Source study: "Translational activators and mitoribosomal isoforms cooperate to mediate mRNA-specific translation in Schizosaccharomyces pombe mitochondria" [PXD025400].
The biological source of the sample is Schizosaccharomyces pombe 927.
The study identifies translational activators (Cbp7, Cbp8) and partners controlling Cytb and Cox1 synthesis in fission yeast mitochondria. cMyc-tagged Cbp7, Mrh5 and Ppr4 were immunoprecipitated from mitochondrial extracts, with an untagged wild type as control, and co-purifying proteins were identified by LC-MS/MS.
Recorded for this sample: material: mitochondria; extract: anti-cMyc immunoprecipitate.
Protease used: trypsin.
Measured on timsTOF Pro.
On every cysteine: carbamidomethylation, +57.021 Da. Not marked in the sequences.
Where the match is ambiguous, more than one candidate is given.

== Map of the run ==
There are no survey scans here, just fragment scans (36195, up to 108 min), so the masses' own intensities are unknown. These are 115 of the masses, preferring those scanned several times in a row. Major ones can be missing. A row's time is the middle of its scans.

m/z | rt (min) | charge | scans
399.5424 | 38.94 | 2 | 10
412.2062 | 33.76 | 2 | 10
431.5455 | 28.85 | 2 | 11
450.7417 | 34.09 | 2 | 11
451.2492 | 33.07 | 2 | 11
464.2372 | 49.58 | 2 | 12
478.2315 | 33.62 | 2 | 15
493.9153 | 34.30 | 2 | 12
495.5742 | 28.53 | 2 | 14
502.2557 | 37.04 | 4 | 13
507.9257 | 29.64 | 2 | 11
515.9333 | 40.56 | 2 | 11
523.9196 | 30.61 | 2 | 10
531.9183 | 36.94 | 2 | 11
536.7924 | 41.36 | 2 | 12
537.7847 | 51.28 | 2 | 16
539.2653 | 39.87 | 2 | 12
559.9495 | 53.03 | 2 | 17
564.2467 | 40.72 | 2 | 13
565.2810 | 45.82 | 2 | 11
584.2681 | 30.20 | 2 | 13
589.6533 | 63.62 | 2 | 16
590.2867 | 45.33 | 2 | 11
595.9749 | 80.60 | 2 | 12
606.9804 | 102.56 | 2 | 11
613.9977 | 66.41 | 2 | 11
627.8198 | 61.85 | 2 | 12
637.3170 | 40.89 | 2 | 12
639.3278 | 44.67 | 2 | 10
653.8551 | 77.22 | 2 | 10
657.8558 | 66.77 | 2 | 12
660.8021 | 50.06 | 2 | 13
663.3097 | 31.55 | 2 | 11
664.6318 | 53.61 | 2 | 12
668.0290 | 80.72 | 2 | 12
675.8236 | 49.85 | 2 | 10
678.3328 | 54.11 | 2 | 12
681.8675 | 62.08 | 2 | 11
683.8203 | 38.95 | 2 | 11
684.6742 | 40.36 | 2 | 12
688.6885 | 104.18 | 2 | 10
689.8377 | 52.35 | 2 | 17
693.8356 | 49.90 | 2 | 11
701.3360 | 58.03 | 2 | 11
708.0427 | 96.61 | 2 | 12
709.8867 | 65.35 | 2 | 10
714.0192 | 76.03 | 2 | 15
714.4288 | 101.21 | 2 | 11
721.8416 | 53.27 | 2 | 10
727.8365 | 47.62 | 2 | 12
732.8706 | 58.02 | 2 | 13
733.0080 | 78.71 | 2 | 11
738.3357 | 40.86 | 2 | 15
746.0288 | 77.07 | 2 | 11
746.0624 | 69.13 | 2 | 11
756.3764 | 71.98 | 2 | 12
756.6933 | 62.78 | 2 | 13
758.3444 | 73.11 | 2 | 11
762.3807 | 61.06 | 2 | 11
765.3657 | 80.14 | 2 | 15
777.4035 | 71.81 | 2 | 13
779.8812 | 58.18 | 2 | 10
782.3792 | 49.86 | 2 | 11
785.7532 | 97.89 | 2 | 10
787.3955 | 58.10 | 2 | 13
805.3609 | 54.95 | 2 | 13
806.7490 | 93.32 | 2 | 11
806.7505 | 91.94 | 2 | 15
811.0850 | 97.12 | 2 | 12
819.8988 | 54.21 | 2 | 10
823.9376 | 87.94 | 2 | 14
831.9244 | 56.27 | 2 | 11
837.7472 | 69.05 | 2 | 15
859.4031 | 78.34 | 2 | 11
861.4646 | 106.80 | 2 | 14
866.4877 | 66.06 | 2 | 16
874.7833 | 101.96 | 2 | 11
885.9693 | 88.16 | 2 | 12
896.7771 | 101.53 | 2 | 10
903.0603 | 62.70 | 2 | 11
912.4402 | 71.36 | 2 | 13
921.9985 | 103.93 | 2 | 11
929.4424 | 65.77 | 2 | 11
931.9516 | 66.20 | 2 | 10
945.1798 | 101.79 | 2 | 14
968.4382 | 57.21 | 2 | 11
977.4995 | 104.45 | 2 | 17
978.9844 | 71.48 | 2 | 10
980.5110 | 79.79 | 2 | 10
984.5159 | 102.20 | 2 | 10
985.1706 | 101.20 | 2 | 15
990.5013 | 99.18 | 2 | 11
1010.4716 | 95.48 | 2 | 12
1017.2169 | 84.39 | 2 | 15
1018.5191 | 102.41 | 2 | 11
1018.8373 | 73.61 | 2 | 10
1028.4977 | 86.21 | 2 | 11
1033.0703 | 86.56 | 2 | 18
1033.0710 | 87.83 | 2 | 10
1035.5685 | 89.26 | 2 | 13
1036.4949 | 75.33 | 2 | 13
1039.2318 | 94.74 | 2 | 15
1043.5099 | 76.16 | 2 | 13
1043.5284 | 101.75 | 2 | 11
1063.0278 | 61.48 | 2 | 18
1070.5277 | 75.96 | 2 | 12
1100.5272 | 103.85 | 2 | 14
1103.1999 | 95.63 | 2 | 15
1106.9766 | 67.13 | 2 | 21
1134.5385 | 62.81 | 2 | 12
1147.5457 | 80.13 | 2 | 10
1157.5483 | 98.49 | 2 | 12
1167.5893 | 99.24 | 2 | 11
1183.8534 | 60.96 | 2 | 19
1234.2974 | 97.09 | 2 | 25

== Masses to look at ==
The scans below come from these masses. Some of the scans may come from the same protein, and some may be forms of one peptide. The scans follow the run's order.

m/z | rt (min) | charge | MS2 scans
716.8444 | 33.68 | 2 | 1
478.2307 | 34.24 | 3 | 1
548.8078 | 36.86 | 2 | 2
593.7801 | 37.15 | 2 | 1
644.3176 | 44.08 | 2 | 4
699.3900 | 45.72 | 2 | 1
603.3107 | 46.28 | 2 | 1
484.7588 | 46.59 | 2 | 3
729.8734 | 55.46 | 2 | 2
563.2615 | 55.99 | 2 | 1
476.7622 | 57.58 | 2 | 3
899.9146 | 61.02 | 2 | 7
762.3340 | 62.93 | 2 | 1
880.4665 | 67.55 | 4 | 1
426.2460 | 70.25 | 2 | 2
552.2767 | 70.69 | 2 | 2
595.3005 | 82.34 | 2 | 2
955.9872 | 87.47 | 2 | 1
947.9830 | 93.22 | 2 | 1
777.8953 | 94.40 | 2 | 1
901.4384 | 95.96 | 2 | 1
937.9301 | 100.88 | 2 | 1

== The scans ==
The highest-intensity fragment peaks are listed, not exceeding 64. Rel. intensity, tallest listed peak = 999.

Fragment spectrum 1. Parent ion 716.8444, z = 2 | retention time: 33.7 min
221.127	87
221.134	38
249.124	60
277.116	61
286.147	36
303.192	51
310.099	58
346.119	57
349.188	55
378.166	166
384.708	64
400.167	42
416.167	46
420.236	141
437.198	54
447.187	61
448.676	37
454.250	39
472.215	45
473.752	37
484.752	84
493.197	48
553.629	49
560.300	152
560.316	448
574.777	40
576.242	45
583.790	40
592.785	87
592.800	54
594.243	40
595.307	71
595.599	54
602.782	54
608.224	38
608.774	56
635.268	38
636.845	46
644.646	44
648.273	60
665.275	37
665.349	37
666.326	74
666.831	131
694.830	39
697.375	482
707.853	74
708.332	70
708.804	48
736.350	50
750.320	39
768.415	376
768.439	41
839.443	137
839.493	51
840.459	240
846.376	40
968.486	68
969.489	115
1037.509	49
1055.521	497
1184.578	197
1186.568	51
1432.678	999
Interpreted peaks: 560.316 is y5, 697.375 is y6 +H, 349.188 is y6++, 768.415 is y7 +A, 384.708 is y7++, 839.443 is y8 +A, 420.236 is y8++, 968.486 is y9 +E, 484.752 is y9++, 1055.521 is y10 +S, 1184.578 is y11 +E, 592.785 is y11++, 666.326 is y12++ +F, 249.124 is b2 +TF, 378.166 is b3 +E, 594.243 is b5 +SE, 665.275 is b6 +A, 437.198 is b8++ +AH, 286.147 is y2-NH3, 1037.509 is y10-H2O, 583.790 is y11-H2O++, 447.187 is b4-H2O, 221.127 is a2, 707.853 is precursor-H2O++, 708.332 is precursor-NH3++, 1432.678 is precursor, 493.197 is int. FESE
Sequence: TFESEAAHGTVQR, probability 0.99
Source protein: Probable isocitrate dehydrogenase [NADP], mitochondrial (idp1, O14254)

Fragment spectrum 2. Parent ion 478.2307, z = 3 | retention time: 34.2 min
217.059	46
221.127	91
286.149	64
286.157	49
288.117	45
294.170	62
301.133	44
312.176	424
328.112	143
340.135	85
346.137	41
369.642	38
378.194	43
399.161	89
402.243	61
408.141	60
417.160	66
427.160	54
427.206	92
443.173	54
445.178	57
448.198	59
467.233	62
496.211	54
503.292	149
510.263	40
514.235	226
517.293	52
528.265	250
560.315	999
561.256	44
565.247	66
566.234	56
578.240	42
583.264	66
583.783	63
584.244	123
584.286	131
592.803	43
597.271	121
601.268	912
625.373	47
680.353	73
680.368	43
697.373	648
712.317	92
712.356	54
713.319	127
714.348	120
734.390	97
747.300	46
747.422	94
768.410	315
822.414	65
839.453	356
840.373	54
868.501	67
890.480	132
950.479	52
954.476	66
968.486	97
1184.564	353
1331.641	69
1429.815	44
The same neutral mass as scan 1, in a different charge state. Shared peaks include scan 1's y5, y6, y7, y8, y9 and y11.
Interpreted peaks: 402.243 is y3 +VQR, 503.292 is y4 +T, 560.315 is y5 +G, 697.373 is y6 +H, 768.410 is y7 +A, 839.453 is y8 +A, 968.486 is y9 +E, 528.265 is y10++ +S, 1184.564 is y11 +E, 1331.641 is y12 +F, 286.149 is y2-NH3, 680.353 is y6-NH3, 822.414 is y8-NH3, 950.479 is y9-H2O, 583.783 is y11-H2O++, 221.127 is a2, 288.117 is int. SEA, 417.160 is int. ESEA
Sequence: TFESEAAHGTVQR, probability 0.99
Source protein: Probable isocitrate dehydrogenase [NADP], mitochondrial (idp1, O14254)

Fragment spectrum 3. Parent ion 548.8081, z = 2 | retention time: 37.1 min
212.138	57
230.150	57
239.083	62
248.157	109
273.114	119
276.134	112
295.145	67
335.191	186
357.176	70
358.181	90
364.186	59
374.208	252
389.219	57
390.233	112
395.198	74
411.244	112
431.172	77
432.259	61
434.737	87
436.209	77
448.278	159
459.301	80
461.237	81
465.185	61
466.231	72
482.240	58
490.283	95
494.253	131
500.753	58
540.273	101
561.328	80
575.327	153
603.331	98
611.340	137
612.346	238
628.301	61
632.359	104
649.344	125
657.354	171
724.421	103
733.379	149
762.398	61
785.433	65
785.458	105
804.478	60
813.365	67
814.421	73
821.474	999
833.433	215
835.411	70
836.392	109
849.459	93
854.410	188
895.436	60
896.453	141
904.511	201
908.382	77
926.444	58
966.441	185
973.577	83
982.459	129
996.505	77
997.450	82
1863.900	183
Interpreted peaks: 248.157 is y2 +TK, 335.191 is y3 +S, 448.278 is y4 +L, 611.340 is y5 +Y, 724.421 is y6 +L, 821.474 is y7 +P, 411.244 is y7++, 276.134 is b2 +KM(ox), 649.344 is b5 +PLY, 849.459 is b7 +LS, 230.150 is y2-H2O, 904.511 is y8-CH4SO, 212.138 is b2-CH4SO, 785.458 is b7-CH4SO, 358.181 is int. M(ox)PL, 364.186 is int. YLS, 374.208 is int. PLY
Sequence: KM(ox)PLYLSTK, probability 0.99
Source protein: Probable isocitrate dehydrogenase [NADP], mitochondrial (idp1, O14254)

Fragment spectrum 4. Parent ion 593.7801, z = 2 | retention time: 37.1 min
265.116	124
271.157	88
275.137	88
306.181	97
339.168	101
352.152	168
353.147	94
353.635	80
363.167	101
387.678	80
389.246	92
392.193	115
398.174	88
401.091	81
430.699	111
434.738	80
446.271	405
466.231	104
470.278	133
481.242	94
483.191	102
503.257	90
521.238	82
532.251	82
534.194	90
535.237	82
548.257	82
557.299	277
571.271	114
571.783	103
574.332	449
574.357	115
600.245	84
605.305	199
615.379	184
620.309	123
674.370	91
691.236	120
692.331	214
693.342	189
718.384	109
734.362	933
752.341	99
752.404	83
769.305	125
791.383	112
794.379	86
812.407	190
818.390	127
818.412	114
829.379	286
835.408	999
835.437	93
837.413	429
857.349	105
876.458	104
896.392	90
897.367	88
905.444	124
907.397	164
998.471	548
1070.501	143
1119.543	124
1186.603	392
Interpreted peaks: 389.246 is y3 +LTR, 446.271 is y4 +G, 574.332 is y5 +Q, 734.362 is y6 +C, 835.408 is y7 +T, 998.471 is y8 +Y, 352.152 is b3 +TSY, 557.299 is y5-NH3, 818.390 is y7-NH3
Sequence: TSYTCQGLTR, probability 0.99
Source protein: Ubiquitin carboxyl-terminal hydrolase 11 (ubp11, Q9UUD6)

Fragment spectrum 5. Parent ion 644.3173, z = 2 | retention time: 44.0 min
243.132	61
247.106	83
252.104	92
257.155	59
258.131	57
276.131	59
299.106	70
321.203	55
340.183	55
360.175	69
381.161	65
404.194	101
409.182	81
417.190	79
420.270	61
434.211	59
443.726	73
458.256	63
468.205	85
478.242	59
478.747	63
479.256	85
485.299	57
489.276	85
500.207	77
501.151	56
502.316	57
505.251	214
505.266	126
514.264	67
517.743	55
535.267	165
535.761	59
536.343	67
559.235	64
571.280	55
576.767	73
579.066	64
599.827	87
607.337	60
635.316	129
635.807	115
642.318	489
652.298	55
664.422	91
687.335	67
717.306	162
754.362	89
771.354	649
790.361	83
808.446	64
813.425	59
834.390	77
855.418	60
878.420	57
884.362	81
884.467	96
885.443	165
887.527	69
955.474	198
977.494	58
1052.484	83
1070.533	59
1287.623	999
Interpreted peaks: 434.211 is y3 +CVR, 505.251 is y4 +A, 642.318 is y5 +H, 771.354 is y6 +E, 955.474 is y8 +AL, 478.242 is y8++, 535.267 is y9++ +N, 404.194 is b4, 417.190 is y3-NH3, 1052.484 is y9-NH3, 635.316 is precursor-H2O++, 635.807 is precursor-NH3++, 1287.623 is precursor, 468.205 is int. HACV, 478.747 is y8++ isotope
Sequence: FANALEHACVR, probability 0.99
Source protein: Probable isocitrate dehydrogenase [NADP], mitochondrial (idp1, O14254)

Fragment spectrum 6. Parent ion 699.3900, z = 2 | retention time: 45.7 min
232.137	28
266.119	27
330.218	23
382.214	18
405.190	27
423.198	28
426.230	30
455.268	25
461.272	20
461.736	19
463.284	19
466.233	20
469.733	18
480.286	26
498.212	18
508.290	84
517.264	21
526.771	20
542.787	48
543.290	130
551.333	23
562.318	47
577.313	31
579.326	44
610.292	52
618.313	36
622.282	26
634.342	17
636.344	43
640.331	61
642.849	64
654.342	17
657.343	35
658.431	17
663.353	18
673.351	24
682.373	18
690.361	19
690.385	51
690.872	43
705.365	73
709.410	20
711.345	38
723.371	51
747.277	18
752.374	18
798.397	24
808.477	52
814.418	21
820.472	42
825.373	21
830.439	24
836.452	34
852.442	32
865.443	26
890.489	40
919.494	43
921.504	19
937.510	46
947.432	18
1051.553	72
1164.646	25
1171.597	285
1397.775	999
Interpreted peaks: none
Sequence: not identified

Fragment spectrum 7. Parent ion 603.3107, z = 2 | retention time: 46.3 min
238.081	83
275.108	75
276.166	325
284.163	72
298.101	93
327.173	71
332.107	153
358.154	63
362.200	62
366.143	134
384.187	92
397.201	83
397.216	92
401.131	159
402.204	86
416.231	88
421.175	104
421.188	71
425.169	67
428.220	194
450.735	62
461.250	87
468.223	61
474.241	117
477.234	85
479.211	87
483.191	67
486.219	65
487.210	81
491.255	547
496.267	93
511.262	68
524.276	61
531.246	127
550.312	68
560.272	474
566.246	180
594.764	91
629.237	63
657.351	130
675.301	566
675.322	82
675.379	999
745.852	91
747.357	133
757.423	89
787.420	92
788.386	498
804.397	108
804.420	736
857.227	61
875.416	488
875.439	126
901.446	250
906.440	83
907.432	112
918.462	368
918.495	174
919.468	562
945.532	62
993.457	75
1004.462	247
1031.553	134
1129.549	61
Interpreted peaks: 276.166 is y2 +TR, 491.255 is y4 +SQ, 675.379 is y6 +AL, 804.420 is y7 +E, 918.462 is y8 +N, 1031.553 is y9 +L, 402.204 is b4, 531.246 is b5 +E, 901.446 is y8-NH3, 450.735 is y8-H2O++, 384.187 is b4-H2O
Sequence: SSLNEALSQTR, probability 0.99
Source protein: Ubiquitin carboxyl-terminal hydrolase 11 (ubp11, Q9UUD6)
Likely also present: SDESLDYSYK [z=2] - 332.107 is b3, 560.272 is y4, 675.301 is y5, 788.386 is y6, 875.416 is y7, 1004.462 is y8

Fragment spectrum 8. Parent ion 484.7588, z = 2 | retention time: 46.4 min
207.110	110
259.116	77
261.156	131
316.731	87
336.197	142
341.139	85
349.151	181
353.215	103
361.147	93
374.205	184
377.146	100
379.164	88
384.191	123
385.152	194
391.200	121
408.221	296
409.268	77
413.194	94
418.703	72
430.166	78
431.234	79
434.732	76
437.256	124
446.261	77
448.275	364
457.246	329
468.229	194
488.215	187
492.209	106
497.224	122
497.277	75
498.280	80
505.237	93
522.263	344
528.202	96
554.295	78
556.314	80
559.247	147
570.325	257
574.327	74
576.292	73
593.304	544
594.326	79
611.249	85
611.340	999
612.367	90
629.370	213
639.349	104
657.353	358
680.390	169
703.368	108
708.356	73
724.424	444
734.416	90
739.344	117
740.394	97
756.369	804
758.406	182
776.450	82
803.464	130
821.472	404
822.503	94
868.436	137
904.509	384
Compared with scan 3, this peptide measures about 128.10 Da lighter. Shared peaks include scan 3's y4, y5, y6 and y7.
Interpreted peaks: 448.275 is y4, 611.340 is y5 +Y, 724.424 is y6 +L, 821.472 is y7 +P, 803.464 is y7-H2O, 457.246 is b4-CH4SO, 570.325 is b5-CH4SO, 758.406 is b7-CH4SO, 374.205 is int. PLY, 574.327 is int. PLYLS
Sequence: M(ox)PLYLSTK, probability 0.99
Source protein: Probable isocitrate dehydrogenase [NADP], mitochondrial (idp1, O14254)
Likely also present: DVYANFNK [z=2] - 261.156 is y2, 408.221 is y3, 522.263 is y4, 593.304 is y5, 756.369 is y6

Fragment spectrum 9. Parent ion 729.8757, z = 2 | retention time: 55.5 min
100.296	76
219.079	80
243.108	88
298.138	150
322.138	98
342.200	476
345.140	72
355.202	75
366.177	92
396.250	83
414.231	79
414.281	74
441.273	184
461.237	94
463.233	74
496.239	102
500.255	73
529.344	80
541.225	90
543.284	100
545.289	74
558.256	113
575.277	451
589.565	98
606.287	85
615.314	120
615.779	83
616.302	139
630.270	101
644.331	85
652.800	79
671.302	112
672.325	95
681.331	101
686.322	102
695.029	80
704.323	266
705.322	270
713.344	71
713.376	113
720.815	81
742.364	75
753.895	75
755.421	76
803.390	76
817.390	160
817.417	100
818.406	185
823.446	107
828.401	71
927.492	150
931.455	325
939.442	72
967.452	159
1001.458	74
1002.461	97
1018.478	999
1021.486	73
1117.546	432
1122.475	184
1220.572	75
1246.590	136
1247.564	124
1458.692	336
Interpreted peaks: 461.237 is y4, 575.277 is y5 +N, 704.323 is y6 +E, 817.417 is y7 +L, 931.455 is y8 +N, 1018.478 is y9 +S, 1117.546 is y10 +V, 1246.590 is y11 +E, 342.200 is b3 +VLE, 441.273 is b4 +V, 755.421 is b7 +SNL, 558.256 is y5-NH3, 686.322 is y6-H2O, 1001.458 is y9-NH3, 243.108 is int. NQ, 414.231 is int. VSNL
Sequence: VLEVSNLENQDAK, probability 0.99
Source protein: Uncharacterized Nudix hydrolase P35G2.12 (SPBP35G2.12, Q9P791)

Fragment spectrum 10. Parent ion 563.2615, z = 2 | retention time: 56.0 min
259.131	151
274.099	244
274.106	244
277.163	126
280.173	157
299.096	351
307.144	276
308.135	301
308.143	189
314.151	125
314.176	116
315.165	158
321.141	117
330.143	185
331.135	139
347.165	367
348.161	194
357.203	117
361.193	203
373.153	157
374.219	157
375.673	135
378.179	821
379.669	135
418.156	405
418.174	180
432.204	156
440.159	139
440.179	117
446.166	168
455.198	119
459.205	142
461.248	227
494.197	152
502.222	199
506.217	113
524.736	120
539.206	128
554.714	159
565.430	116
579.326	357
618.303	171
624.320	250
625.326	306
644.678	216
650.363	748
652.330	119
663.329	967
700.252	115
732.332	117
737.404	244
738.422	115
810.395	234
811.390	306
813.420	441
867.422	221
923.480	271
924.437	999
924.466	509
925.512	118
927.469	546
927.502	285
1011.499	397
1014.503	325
Interpreted peaks: 307.144 is y2 +CK, 378.179 is y3 +A, 663.329 is y5 +VW, 810.395 is y6 +F, 867.422 is y7 +G, 924.437 is y8 +G, 299.096 is b4-NH3, 446.166 is b5-NH3, 418.156 is int. WAC
Sequence: SNGGFVWACK, probability 0.99
Source protein: Probable isocitrate dehydrogenase [NADP], mitochondrial (idp1, O14254)

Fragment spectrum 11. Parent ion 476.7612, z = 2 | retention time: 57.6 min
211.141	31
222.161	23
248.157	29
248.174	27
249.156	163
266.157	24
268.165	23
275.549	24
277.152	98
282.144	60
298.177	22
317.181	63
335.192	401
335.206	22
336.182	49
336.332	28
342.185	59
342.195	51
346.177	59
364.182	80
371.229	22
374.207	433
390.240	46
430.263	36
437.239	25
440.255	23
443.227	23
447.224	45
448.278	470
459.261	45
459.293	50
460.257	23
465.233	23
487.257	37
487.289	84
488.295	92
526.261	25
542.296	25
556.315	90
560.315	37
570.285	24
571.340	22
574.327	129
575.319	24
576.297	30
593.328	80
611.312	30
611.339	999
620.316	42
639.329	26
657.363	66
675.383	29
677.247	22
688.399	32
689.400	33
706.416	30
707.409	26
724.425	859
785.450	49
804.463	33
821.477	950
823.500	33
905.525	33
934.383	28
Compared with scan 8, this peptide measures about 16.00 Da lighter. Shared peaks include scan 8's y4, y5, y6 and y7.
Interpreted peaks: 248.157 is y2 +TK, 335.192 is y3 +S, 448.278 is y4 +L, 611.339 is y5 +Y, 724.425 is y6 +L, 821.477 is y7 +P, 342.185 is b3 +MPL, 317.181 is y3-H2O, 430.263 is y4-H2O, 593.328 is y5-H2O, 706.416 is y6-H2O, 277.152 is int. LY, 374.207 is int. PLY, 390.240 is int. LYL, 465.233 is int. YLST, 487.289 is int. PLYL, 574.327 is int. PLYLS
Sequence: MPLYLSTK, probability 0.99
Source protein: Probable isocitrate dehydrogenase [NADP], mitochondrial (idp1, O14254)

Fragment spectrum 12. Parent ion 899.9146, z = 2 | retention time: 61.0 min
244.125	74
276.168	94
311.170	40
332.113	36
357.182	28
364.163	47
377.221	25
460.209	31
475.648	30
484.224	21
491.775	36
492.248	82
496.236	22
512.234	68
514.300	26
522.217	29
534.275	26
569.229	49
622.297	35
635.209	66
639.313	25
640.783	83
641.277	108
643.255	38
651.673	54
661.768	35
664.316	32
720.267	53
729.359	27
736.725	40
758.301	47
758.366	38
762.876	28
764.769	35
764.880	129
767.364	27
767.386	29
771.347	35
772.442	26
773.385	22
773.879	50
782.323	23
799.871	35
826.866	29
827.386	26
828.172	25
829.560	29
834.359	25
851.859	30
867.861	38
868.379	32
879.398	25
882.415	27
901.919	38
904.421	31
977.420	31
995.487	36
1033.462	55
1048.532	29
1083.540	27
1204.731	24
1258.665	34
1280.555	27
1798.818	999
Interpreted peaks: 512.234 is y4, 641.277 is y5 +E, 276.168 is b2 +FK, 492.248 is b4 +DT, 639.313 is b5 +F, 767.364 is b6 +Q, 995.487 is b8 +EV, 826.866 is b13++, 622.297 is b5-NH3, 879.398 is b7-NH3, 1798.818 is precursor
Sequence: FKDTFQEVYESDYK, probability 0.99
Source protein: Probable isocitrate dehydrogenase [NADP], mitochondrial (idp1, O14254)

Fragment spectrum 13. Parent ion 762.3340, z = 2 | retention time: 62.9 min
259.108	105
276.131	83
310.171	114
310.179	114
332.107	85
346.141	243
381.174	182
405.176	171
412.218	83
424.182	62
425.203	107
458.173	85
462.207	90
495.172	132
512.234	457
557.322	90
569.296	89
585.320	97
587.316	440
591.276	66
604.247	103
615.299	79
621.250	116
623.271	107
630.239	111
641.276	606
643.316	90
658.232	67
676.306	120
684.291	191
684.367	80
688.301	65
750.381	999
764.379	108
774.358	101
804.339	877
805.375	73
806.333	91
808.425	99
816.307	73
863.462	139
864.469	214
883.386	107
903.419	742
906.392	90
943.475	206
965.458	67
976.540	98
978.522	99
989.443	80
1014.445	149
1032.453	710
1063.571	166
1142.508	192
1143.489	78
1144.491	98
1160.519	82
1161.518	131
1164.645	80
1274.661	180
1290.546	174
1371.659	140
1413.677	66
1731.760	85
Interpreted peaks: 310.179 is y2 +YK, 425.203 is y3 +D, 512.234 is y4 +S, 641.276 is y5 +E, 804.339 is y6 +Y, 903.419 is y7 +V, 1032.453 is y8 +E, 1160.519 is y9 +Q, 621.250 is b5, 883.386 is b7 +VY, 623.271 is y5-H2O, 1014.445 is y8-H2O, 1142.508 is y9-H2O, 1143.489 is y9-NH3, 1290.546 is y10-NH3, 346.141 is b3-H2O, 332.107 is int. ESD, 405.176 is int. FQE, 495.172 is int. YESD, 1144.491 is y9-NH3 isotope
Sequence: DTFQEVYESDYK, probability 0.99
Source protein: Probable isocitrate dehydrogenase [NADP], mitochondrial (idp1, O14254)

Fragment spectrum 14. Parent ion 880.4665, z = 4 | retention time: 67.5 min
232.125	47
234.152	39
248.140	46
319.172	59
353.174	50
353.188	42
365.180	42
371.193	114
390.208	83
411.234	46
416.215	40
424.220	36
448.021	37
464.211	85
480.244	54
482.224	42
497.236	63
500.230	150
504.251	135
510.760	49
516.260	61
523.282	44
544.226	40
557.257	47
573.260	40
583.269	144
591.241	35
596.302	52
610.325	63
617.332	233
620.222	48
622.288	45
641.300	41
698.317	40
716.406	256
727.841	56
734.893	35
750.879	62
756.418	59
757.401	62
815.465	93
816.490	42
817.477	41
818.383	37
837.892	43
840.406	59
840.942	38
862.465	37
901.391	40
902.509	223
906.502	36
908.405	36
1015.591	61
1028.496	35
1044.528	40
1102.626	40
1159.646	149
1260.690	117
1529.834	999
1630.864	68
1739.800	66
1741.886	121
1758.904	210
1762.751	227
Interpreted peaks: none
Sequence: no reliable match
Part of the spectrum fits: ETPTATGSLSVVINAGSR [z=2] - 319.172 is y3, 390.208 is y4, 504.251 is y5, 716.406 is y7, 902.509 is y9, 1015.591 is y10, 1044.528 is b11, 1102.626 is y11, 1159.646 is y12, 1260.690 is y13, 1529.834 is y16

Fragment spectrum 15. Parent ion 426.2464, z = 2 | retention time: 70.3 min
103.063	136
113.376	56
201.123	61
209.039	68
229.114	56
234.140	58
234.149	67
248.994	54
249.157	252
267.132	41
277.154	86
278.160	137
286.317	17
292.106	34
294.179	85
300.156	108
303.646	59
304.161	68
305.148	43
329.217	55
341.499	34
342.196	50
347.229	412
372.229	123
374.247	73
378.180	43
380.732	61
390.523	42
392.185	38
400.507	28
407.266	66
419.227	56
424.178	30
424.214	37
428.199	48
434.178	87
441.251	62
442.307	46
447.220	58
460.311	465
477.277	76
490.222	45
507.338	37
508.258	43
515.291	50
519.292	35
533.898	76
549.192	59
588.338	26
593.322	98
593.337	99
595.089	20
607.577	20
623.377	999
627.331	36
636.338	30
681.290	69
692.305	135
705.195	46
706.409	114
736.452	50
Interpreted peaks: 234.149 is y2 +SK, 347.229 is y3 +L, 460.311 is y4 +L, 623.377 is y5 +Y, 736.452 is y6 +L, 229.114 is b2 +DL, 392.185 is b3 +Y, 329.217 is y3-H2O, 442.307 is y4-H2O, 201.123 is a2, 277.154 is int. LY
Sequence: DLYLLSK, probability 0.98
Source protein: Probable isocitrate dehydrogenase [NADP], mitochondrial (idp1, O14254)

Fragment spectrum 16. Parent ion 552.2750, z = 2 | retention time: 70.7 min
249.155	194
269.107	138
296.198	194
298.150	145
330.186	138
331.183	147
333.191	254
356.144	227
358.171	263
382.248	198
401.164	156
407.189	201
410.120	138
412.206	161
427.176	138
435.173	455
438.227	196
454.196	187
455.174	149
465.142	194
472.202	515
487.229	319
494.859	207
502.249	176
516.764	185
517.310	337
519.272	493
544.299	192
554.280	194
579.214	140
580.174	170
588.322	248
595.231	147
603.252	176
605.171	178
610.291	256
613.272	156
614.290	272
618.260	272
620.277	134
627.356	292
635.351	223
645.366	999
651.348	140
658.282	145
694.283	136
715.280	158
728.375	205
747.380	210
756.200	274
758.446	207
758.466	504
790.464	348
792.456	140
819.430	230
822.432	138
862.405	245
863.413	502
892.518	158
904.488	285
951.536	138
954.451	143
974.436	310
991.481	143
Interpreted peaks: 333.191 is y2 +WK, 519.272 is y3 +W, 747.380 is y5 +DI, 862.405 is y6 +D, 472.202 is b4, 454.196 is b4-H2O, 455.174 is b4-NH3
Sequence: LQDDIWWK, probability 0.98
Source protein: Ubiquitin carboxyl-terminal hydrolase 11 (ubp11, Q9UUD6)

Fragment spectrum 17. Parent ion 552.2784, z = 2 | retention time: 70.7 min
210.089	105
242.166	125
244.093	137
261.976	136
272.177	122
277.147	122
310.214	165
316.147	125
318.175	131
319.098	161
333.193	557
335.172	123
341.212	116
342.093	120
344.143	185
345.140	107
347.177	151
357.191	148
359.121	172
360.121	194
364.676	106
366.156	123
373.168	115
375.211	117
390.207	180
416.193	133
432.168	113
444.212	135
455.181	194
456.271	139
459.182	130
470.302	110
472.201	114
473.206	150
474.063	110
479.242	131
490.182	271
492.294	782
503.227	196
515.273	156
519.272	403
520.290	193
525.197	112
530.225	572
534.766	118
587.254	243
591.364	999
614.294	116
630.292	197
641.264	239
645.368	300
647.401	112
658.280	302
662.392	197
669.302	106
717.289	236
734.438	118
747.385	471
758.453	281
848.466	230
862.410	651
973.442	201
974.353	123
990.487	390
The same precursor as scan 16 and at about the same time. Recurring here: that scan's b4, y2, y3, y5 and y6.
Interpreted peaks: 333.193 is y2 +WK, 519.272 is y3 +W, 747.385 is y5 +DI, 862.410 is y6 +D, 472.201 is b4, 973.442 is y7-NH3, 455.181 is b4-NH3, 444.212 is a4, 359.121 is int. QDD, 530.225 is int. DDIW
Sequence: LQDDIWWK, probability 0.99
Source protein: Ubiquitin carboxyl-terminal hydrolase 11 (ubp11, Q9UUD6)

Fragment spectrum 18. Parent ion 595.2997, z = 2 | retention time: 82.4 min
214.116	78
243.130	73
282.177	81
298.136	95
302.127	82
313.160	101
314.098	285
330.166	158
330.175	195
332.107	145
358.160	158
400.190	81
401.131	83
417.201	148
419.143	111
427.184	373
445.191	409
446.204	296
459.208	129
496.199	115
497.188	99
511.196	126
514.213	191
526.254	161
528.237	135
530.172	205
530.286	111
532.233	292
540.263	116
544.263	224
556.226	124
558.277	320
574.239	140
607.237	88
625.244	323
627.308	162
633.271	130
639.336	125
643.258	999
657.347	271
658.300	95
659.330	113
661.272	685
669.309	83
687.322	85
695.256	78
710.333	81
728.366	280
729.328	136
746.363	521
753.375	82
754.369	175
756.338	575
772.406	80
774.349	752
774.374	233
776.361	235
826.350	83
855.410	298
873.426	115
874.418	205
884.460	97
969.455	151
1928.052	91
Interpreted peaks: 330.166 is b3 +SEL, 445.191 is b4 +D, 532.233 is b5 +S, 661.272 is b6 +E, 774.349 is b7 +L, 873.426 is b8 +V, 427.184 is b4-H2O, 514.213 is b5-H2O, 643.258 is b6-H2O, 756.338 is b7-H2O, 855.410 is b8-H2O, 969.455 is b9-H2O, 417.201 is a4, 633.271 is a6, 746.363 is a7, 314.098 is int. DSE-H2O, 332.107 is int. DSE, 358.160 is int. ELD
Sequence: SELDSELVNIA, probability 0.98
Source protein: Probable isocitrate dehydrogenase [NADP], mitochondrial (idp1, O14254)

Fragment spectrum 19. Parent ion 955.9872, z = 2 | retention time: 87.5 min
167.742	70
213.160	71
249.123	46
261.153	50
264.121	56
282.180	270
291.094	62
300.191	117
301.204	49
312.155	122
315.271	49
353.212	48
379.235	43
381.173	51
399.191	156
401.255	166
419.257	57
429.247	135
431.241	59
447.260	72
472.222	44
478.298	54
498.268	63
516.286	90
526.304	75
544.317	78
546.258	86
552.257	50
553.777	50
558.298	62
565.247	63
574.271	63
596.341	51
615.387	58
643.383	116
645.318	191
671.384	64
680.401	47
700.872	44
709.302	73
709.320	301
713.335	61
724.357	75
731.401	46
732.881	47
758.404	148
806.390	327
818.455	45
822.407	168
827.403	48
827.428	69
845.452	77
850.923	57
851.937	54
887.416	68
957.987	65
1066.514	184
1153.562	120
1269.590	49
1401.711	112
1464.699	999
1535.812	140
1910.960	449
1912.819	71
Interpreted peaks: 709.320 is y6, 822.407 is y7 +I, 1066.514 is y9 +PF, 1153.562 is y10 +S, 1464.699 is y13 +PVD, 806.390 is y14++ +F, 213.160 is b2 +VL, 300.191 is b3 +S, 447.260 is b4 +F, 544.317 is b5 +P, 643.383 is b6 +V, 758.404 is b7 +D, 845.452 is b8 +S, 645.318 is y6-CH4SO, 282.180 is b3-H2O, 429.247 is b4-H2O, 526.304 is b5-H2O, 827.428 is b8-H2O, 615.387 is a6, 1910.960 is precursor, 312.155 is int. PVD, 516.286 is int. PFIGT
Sequence: VLSFPVDSPFIGTM(ox)EQK, probability 0.99
Source protein: Ubiquitin carboxyl-terminal hydrolase 11 (ubp11, Q9UUD6)

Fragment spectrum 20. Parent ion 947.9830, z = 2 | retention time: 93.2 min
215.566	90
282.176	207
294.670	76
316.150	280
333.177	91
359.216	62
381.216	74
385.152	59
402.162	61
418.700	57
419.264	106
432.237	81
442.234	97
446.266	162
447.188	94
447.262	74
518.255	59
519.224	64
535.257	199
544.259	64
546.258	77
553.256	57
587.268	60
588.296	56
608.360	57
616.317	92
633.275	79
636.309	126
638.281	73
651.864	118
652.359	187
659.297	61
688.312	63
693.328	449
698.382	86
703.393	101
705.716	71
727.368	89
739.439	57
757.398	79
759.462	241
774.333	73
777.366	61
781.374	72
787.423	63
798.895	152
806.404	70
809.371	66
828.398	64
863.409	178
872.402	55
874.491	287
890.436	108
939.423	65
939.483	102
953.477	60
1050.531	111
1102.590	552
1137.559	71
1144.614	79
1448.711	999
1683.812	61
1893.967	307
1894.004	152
Against scan 19, the neutral mass is about 16.01 Da lighter. Recurring here: scan 19's b4. Moved by the same mass: that scan's y7 to 806.404, y10 to 1137.559, y13 to 1448.711.
Interpreted peaks: 535.257 is y4, 636.309 is y5 +T, 693.328 is y6 +G, 806.404 is y7 +I, 953.477 is y8 +F, 1050.531 is y9 +P, 1137.559 is y10 +S, 1448.711 is y13 +PVD, 447.262 is b4, 282.176 is b3-H2O, 419.264 is a4, 939.483 is precursor-NH3++, 447.188 is int. DSPF
Sequence: VLSFPVDSPFIGTMEQK, probability 0.99
Source protein: Ubiquitin carboxyl-terminal hydrolase 11 (ubp11, Q9UUD6)

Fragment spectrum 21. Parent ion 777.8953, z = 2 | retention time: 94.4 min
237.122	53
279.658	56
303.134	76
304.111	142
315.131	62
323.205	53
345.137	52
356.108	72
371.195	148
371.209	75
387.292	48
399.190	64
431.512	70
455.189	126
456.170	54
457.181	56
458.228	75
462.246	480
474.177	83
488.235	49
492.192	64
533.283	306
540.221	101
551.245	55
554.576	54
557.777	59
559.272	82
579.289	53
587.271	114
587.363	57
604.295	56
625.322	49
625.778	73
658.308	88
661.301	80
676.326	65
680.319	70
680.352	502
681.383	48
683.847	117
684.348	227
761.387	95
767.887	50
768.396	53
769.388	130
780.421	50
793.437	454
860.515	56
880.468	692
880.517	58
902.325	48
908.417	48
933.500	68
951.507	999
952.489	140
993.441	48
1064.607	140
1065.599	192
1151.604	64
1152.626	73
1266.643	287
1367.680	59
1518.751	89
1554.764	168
Interpreted peaks: 462.246 is y3 +WTR, 533.283 is y4 +A, 680.352 is y5 +F, 793.437 is y6 +I, 880.468 is y7 +S, 951.507 is y8 +A, 604.295 is b6, 933.500 is y8-H2O, 474.177 is b5-NH3, 587.271 is b6-NH3, 658.308 is b7-NH3, 769.388 is precursor-NH3++
Sequence: TSTNSIASIFAWTR, probability 0.99
Source protein: Probable isocitrate dehydrogenase [NADP], mitochondrial (idp1, O14254)

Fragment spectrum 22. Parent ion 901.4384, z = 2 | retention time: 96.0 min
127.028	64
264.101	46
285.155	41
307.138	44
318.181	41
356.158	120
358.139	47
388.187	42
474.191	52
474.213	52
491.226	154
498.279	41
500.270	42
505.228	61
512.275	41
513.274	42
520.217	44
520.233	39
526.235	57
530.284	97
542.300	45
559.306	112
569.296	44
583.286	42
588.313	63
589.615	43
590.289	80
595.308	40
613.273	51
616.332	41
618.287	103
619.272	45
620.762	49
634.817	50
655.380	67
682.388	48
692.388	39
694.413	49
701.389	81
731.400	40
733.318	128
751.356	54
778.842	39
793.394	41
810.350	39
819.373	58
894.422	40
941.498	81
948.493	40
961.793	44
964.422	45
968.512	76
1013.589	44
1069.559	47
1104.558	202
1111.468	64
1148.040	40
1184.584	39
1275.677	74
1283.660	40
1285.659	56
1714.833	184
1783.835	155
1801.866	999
Interpreted peaks: 968.512 is y8, 1069.559 is y9 +T, 1184.584 is y10 +D, 1283.660 is y11 +V, 1714.833 is y15, 356.158 is b4, 618.287 is b6 +YV, 733.318 is b7 +D, 1801.866 is precursor
Sequence: SPNGYVDTFEFLDAVK, probability 0.90
Source protein: Probable isocitrate dehydrogenase [NADP], mitochondrial (idp1, O14254)

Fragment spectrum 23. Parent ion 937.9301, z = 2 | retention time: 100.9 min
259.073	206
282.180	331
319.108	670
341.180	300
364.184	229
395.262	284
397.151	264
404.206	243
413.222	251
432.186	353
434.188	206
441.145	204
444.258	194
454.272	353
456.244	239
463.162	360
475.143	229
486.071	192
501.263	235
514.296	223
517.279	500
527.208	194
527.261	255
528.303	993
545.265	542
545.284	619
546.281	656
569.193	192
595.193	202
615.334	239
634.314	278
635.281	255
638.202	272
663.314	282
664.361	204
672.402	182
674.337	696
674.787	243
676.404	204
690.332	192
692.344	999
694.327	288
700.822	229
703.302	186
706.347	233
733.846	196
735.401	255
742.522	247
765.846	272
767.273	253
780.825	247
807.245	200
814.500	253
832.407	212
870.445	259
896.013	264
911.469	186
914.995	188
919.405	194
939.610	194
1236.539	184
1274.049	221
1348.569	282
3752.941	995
Interpreted peaks: 528.303 is y5, 615.334 is y6 +S, 319.108 is b3 +SAC, 432.186 is b4 +L, 692.344 is b6 +LF, 527.261 is b5-H2O, 674.337 is b6-H2O, 282.180 is int. PLA, 395.262 is int. PLAL, 569.193 is int. YEM(ox)E
Sequence: SACLLFYEM(ox)ESPLALD, probability 0.90
Source protein: Ubiquitin carboxyl-terminal hydrolase 11 (ubp11, Q9UUD6)

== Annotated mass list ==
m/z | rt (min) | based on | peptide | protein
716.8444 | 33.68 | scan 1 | TFESEAAHGTVQR | idp1
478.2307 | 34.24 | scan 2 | TFESEAAHGTVQR | idp1
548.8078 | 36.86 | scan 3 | KM(ox)PLYLSTK | idp1
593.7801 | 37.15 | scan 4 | TSYTCQGLTR | ubp11
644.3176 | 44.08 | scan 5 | FANALEHACVR | idp1
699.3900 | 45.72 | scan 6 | unlabelled | -
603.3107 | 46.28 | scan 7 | SSLNEALSQTR | ubp11
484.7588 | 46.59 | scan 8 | M(ox)PLYLSTK | idp1
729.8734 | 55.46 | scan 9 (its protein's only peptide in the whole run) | VLEVSNLENQDAK | SPBP35G2.12 (rests on one peptide)
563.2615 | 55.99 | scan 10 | SNGGFVWACK | idp1
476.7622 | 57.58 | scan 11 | MPLYLSTK | idp1
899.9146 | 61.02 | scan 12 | FKDTFQEVYESDYK | idp1
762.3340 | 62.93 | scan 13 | DTFQEVYESDYK | idp1
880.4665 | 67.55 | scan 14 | unlabelled | -
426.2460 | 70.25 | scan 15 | DLYLLSK | idp1
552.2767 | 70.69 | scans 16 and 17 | LQDDIWWK | ubp11
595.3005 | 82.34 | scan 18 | SELDSELVNIA | idp1
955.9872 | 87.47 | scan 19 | VLSFPVDSPFIGTM(ox)EQK | ubp11
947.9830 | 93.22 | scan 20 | VLSFPVDSPFIGTMEQK | ubp11
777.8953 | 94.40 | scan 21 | TSTNSIASIFAWTR | idp1
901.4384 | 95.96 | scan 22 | SPNGYVDTFEFLDAVK | idp1
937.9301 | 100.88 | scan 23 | SACLLFYEM(ox)ESPLALD | ubp11

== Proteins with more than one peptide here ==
- Scans 1, 2, 3, 5, 8, 10, 11, 12, 13, 15, 18, 21 and 22: 11 peptides of Probable isocitrate dehydrogenase [NADP], mitochondrial (idp1, O14254). These scans cover residues 235-243, 254-267, 292-301, 333-345, 356-369, 386-396 and 406-439 of its 439 residues.
- Scans 4, 7, 16, 17, 19, 20 and 23: 5 peptides of Ubiquitin carboxyl-terminal hydrolase 11 (ubp11, Q9UUD6). These scans cover residues 155-171, 258-267, 308-315 and 324-350 of its 350 residues.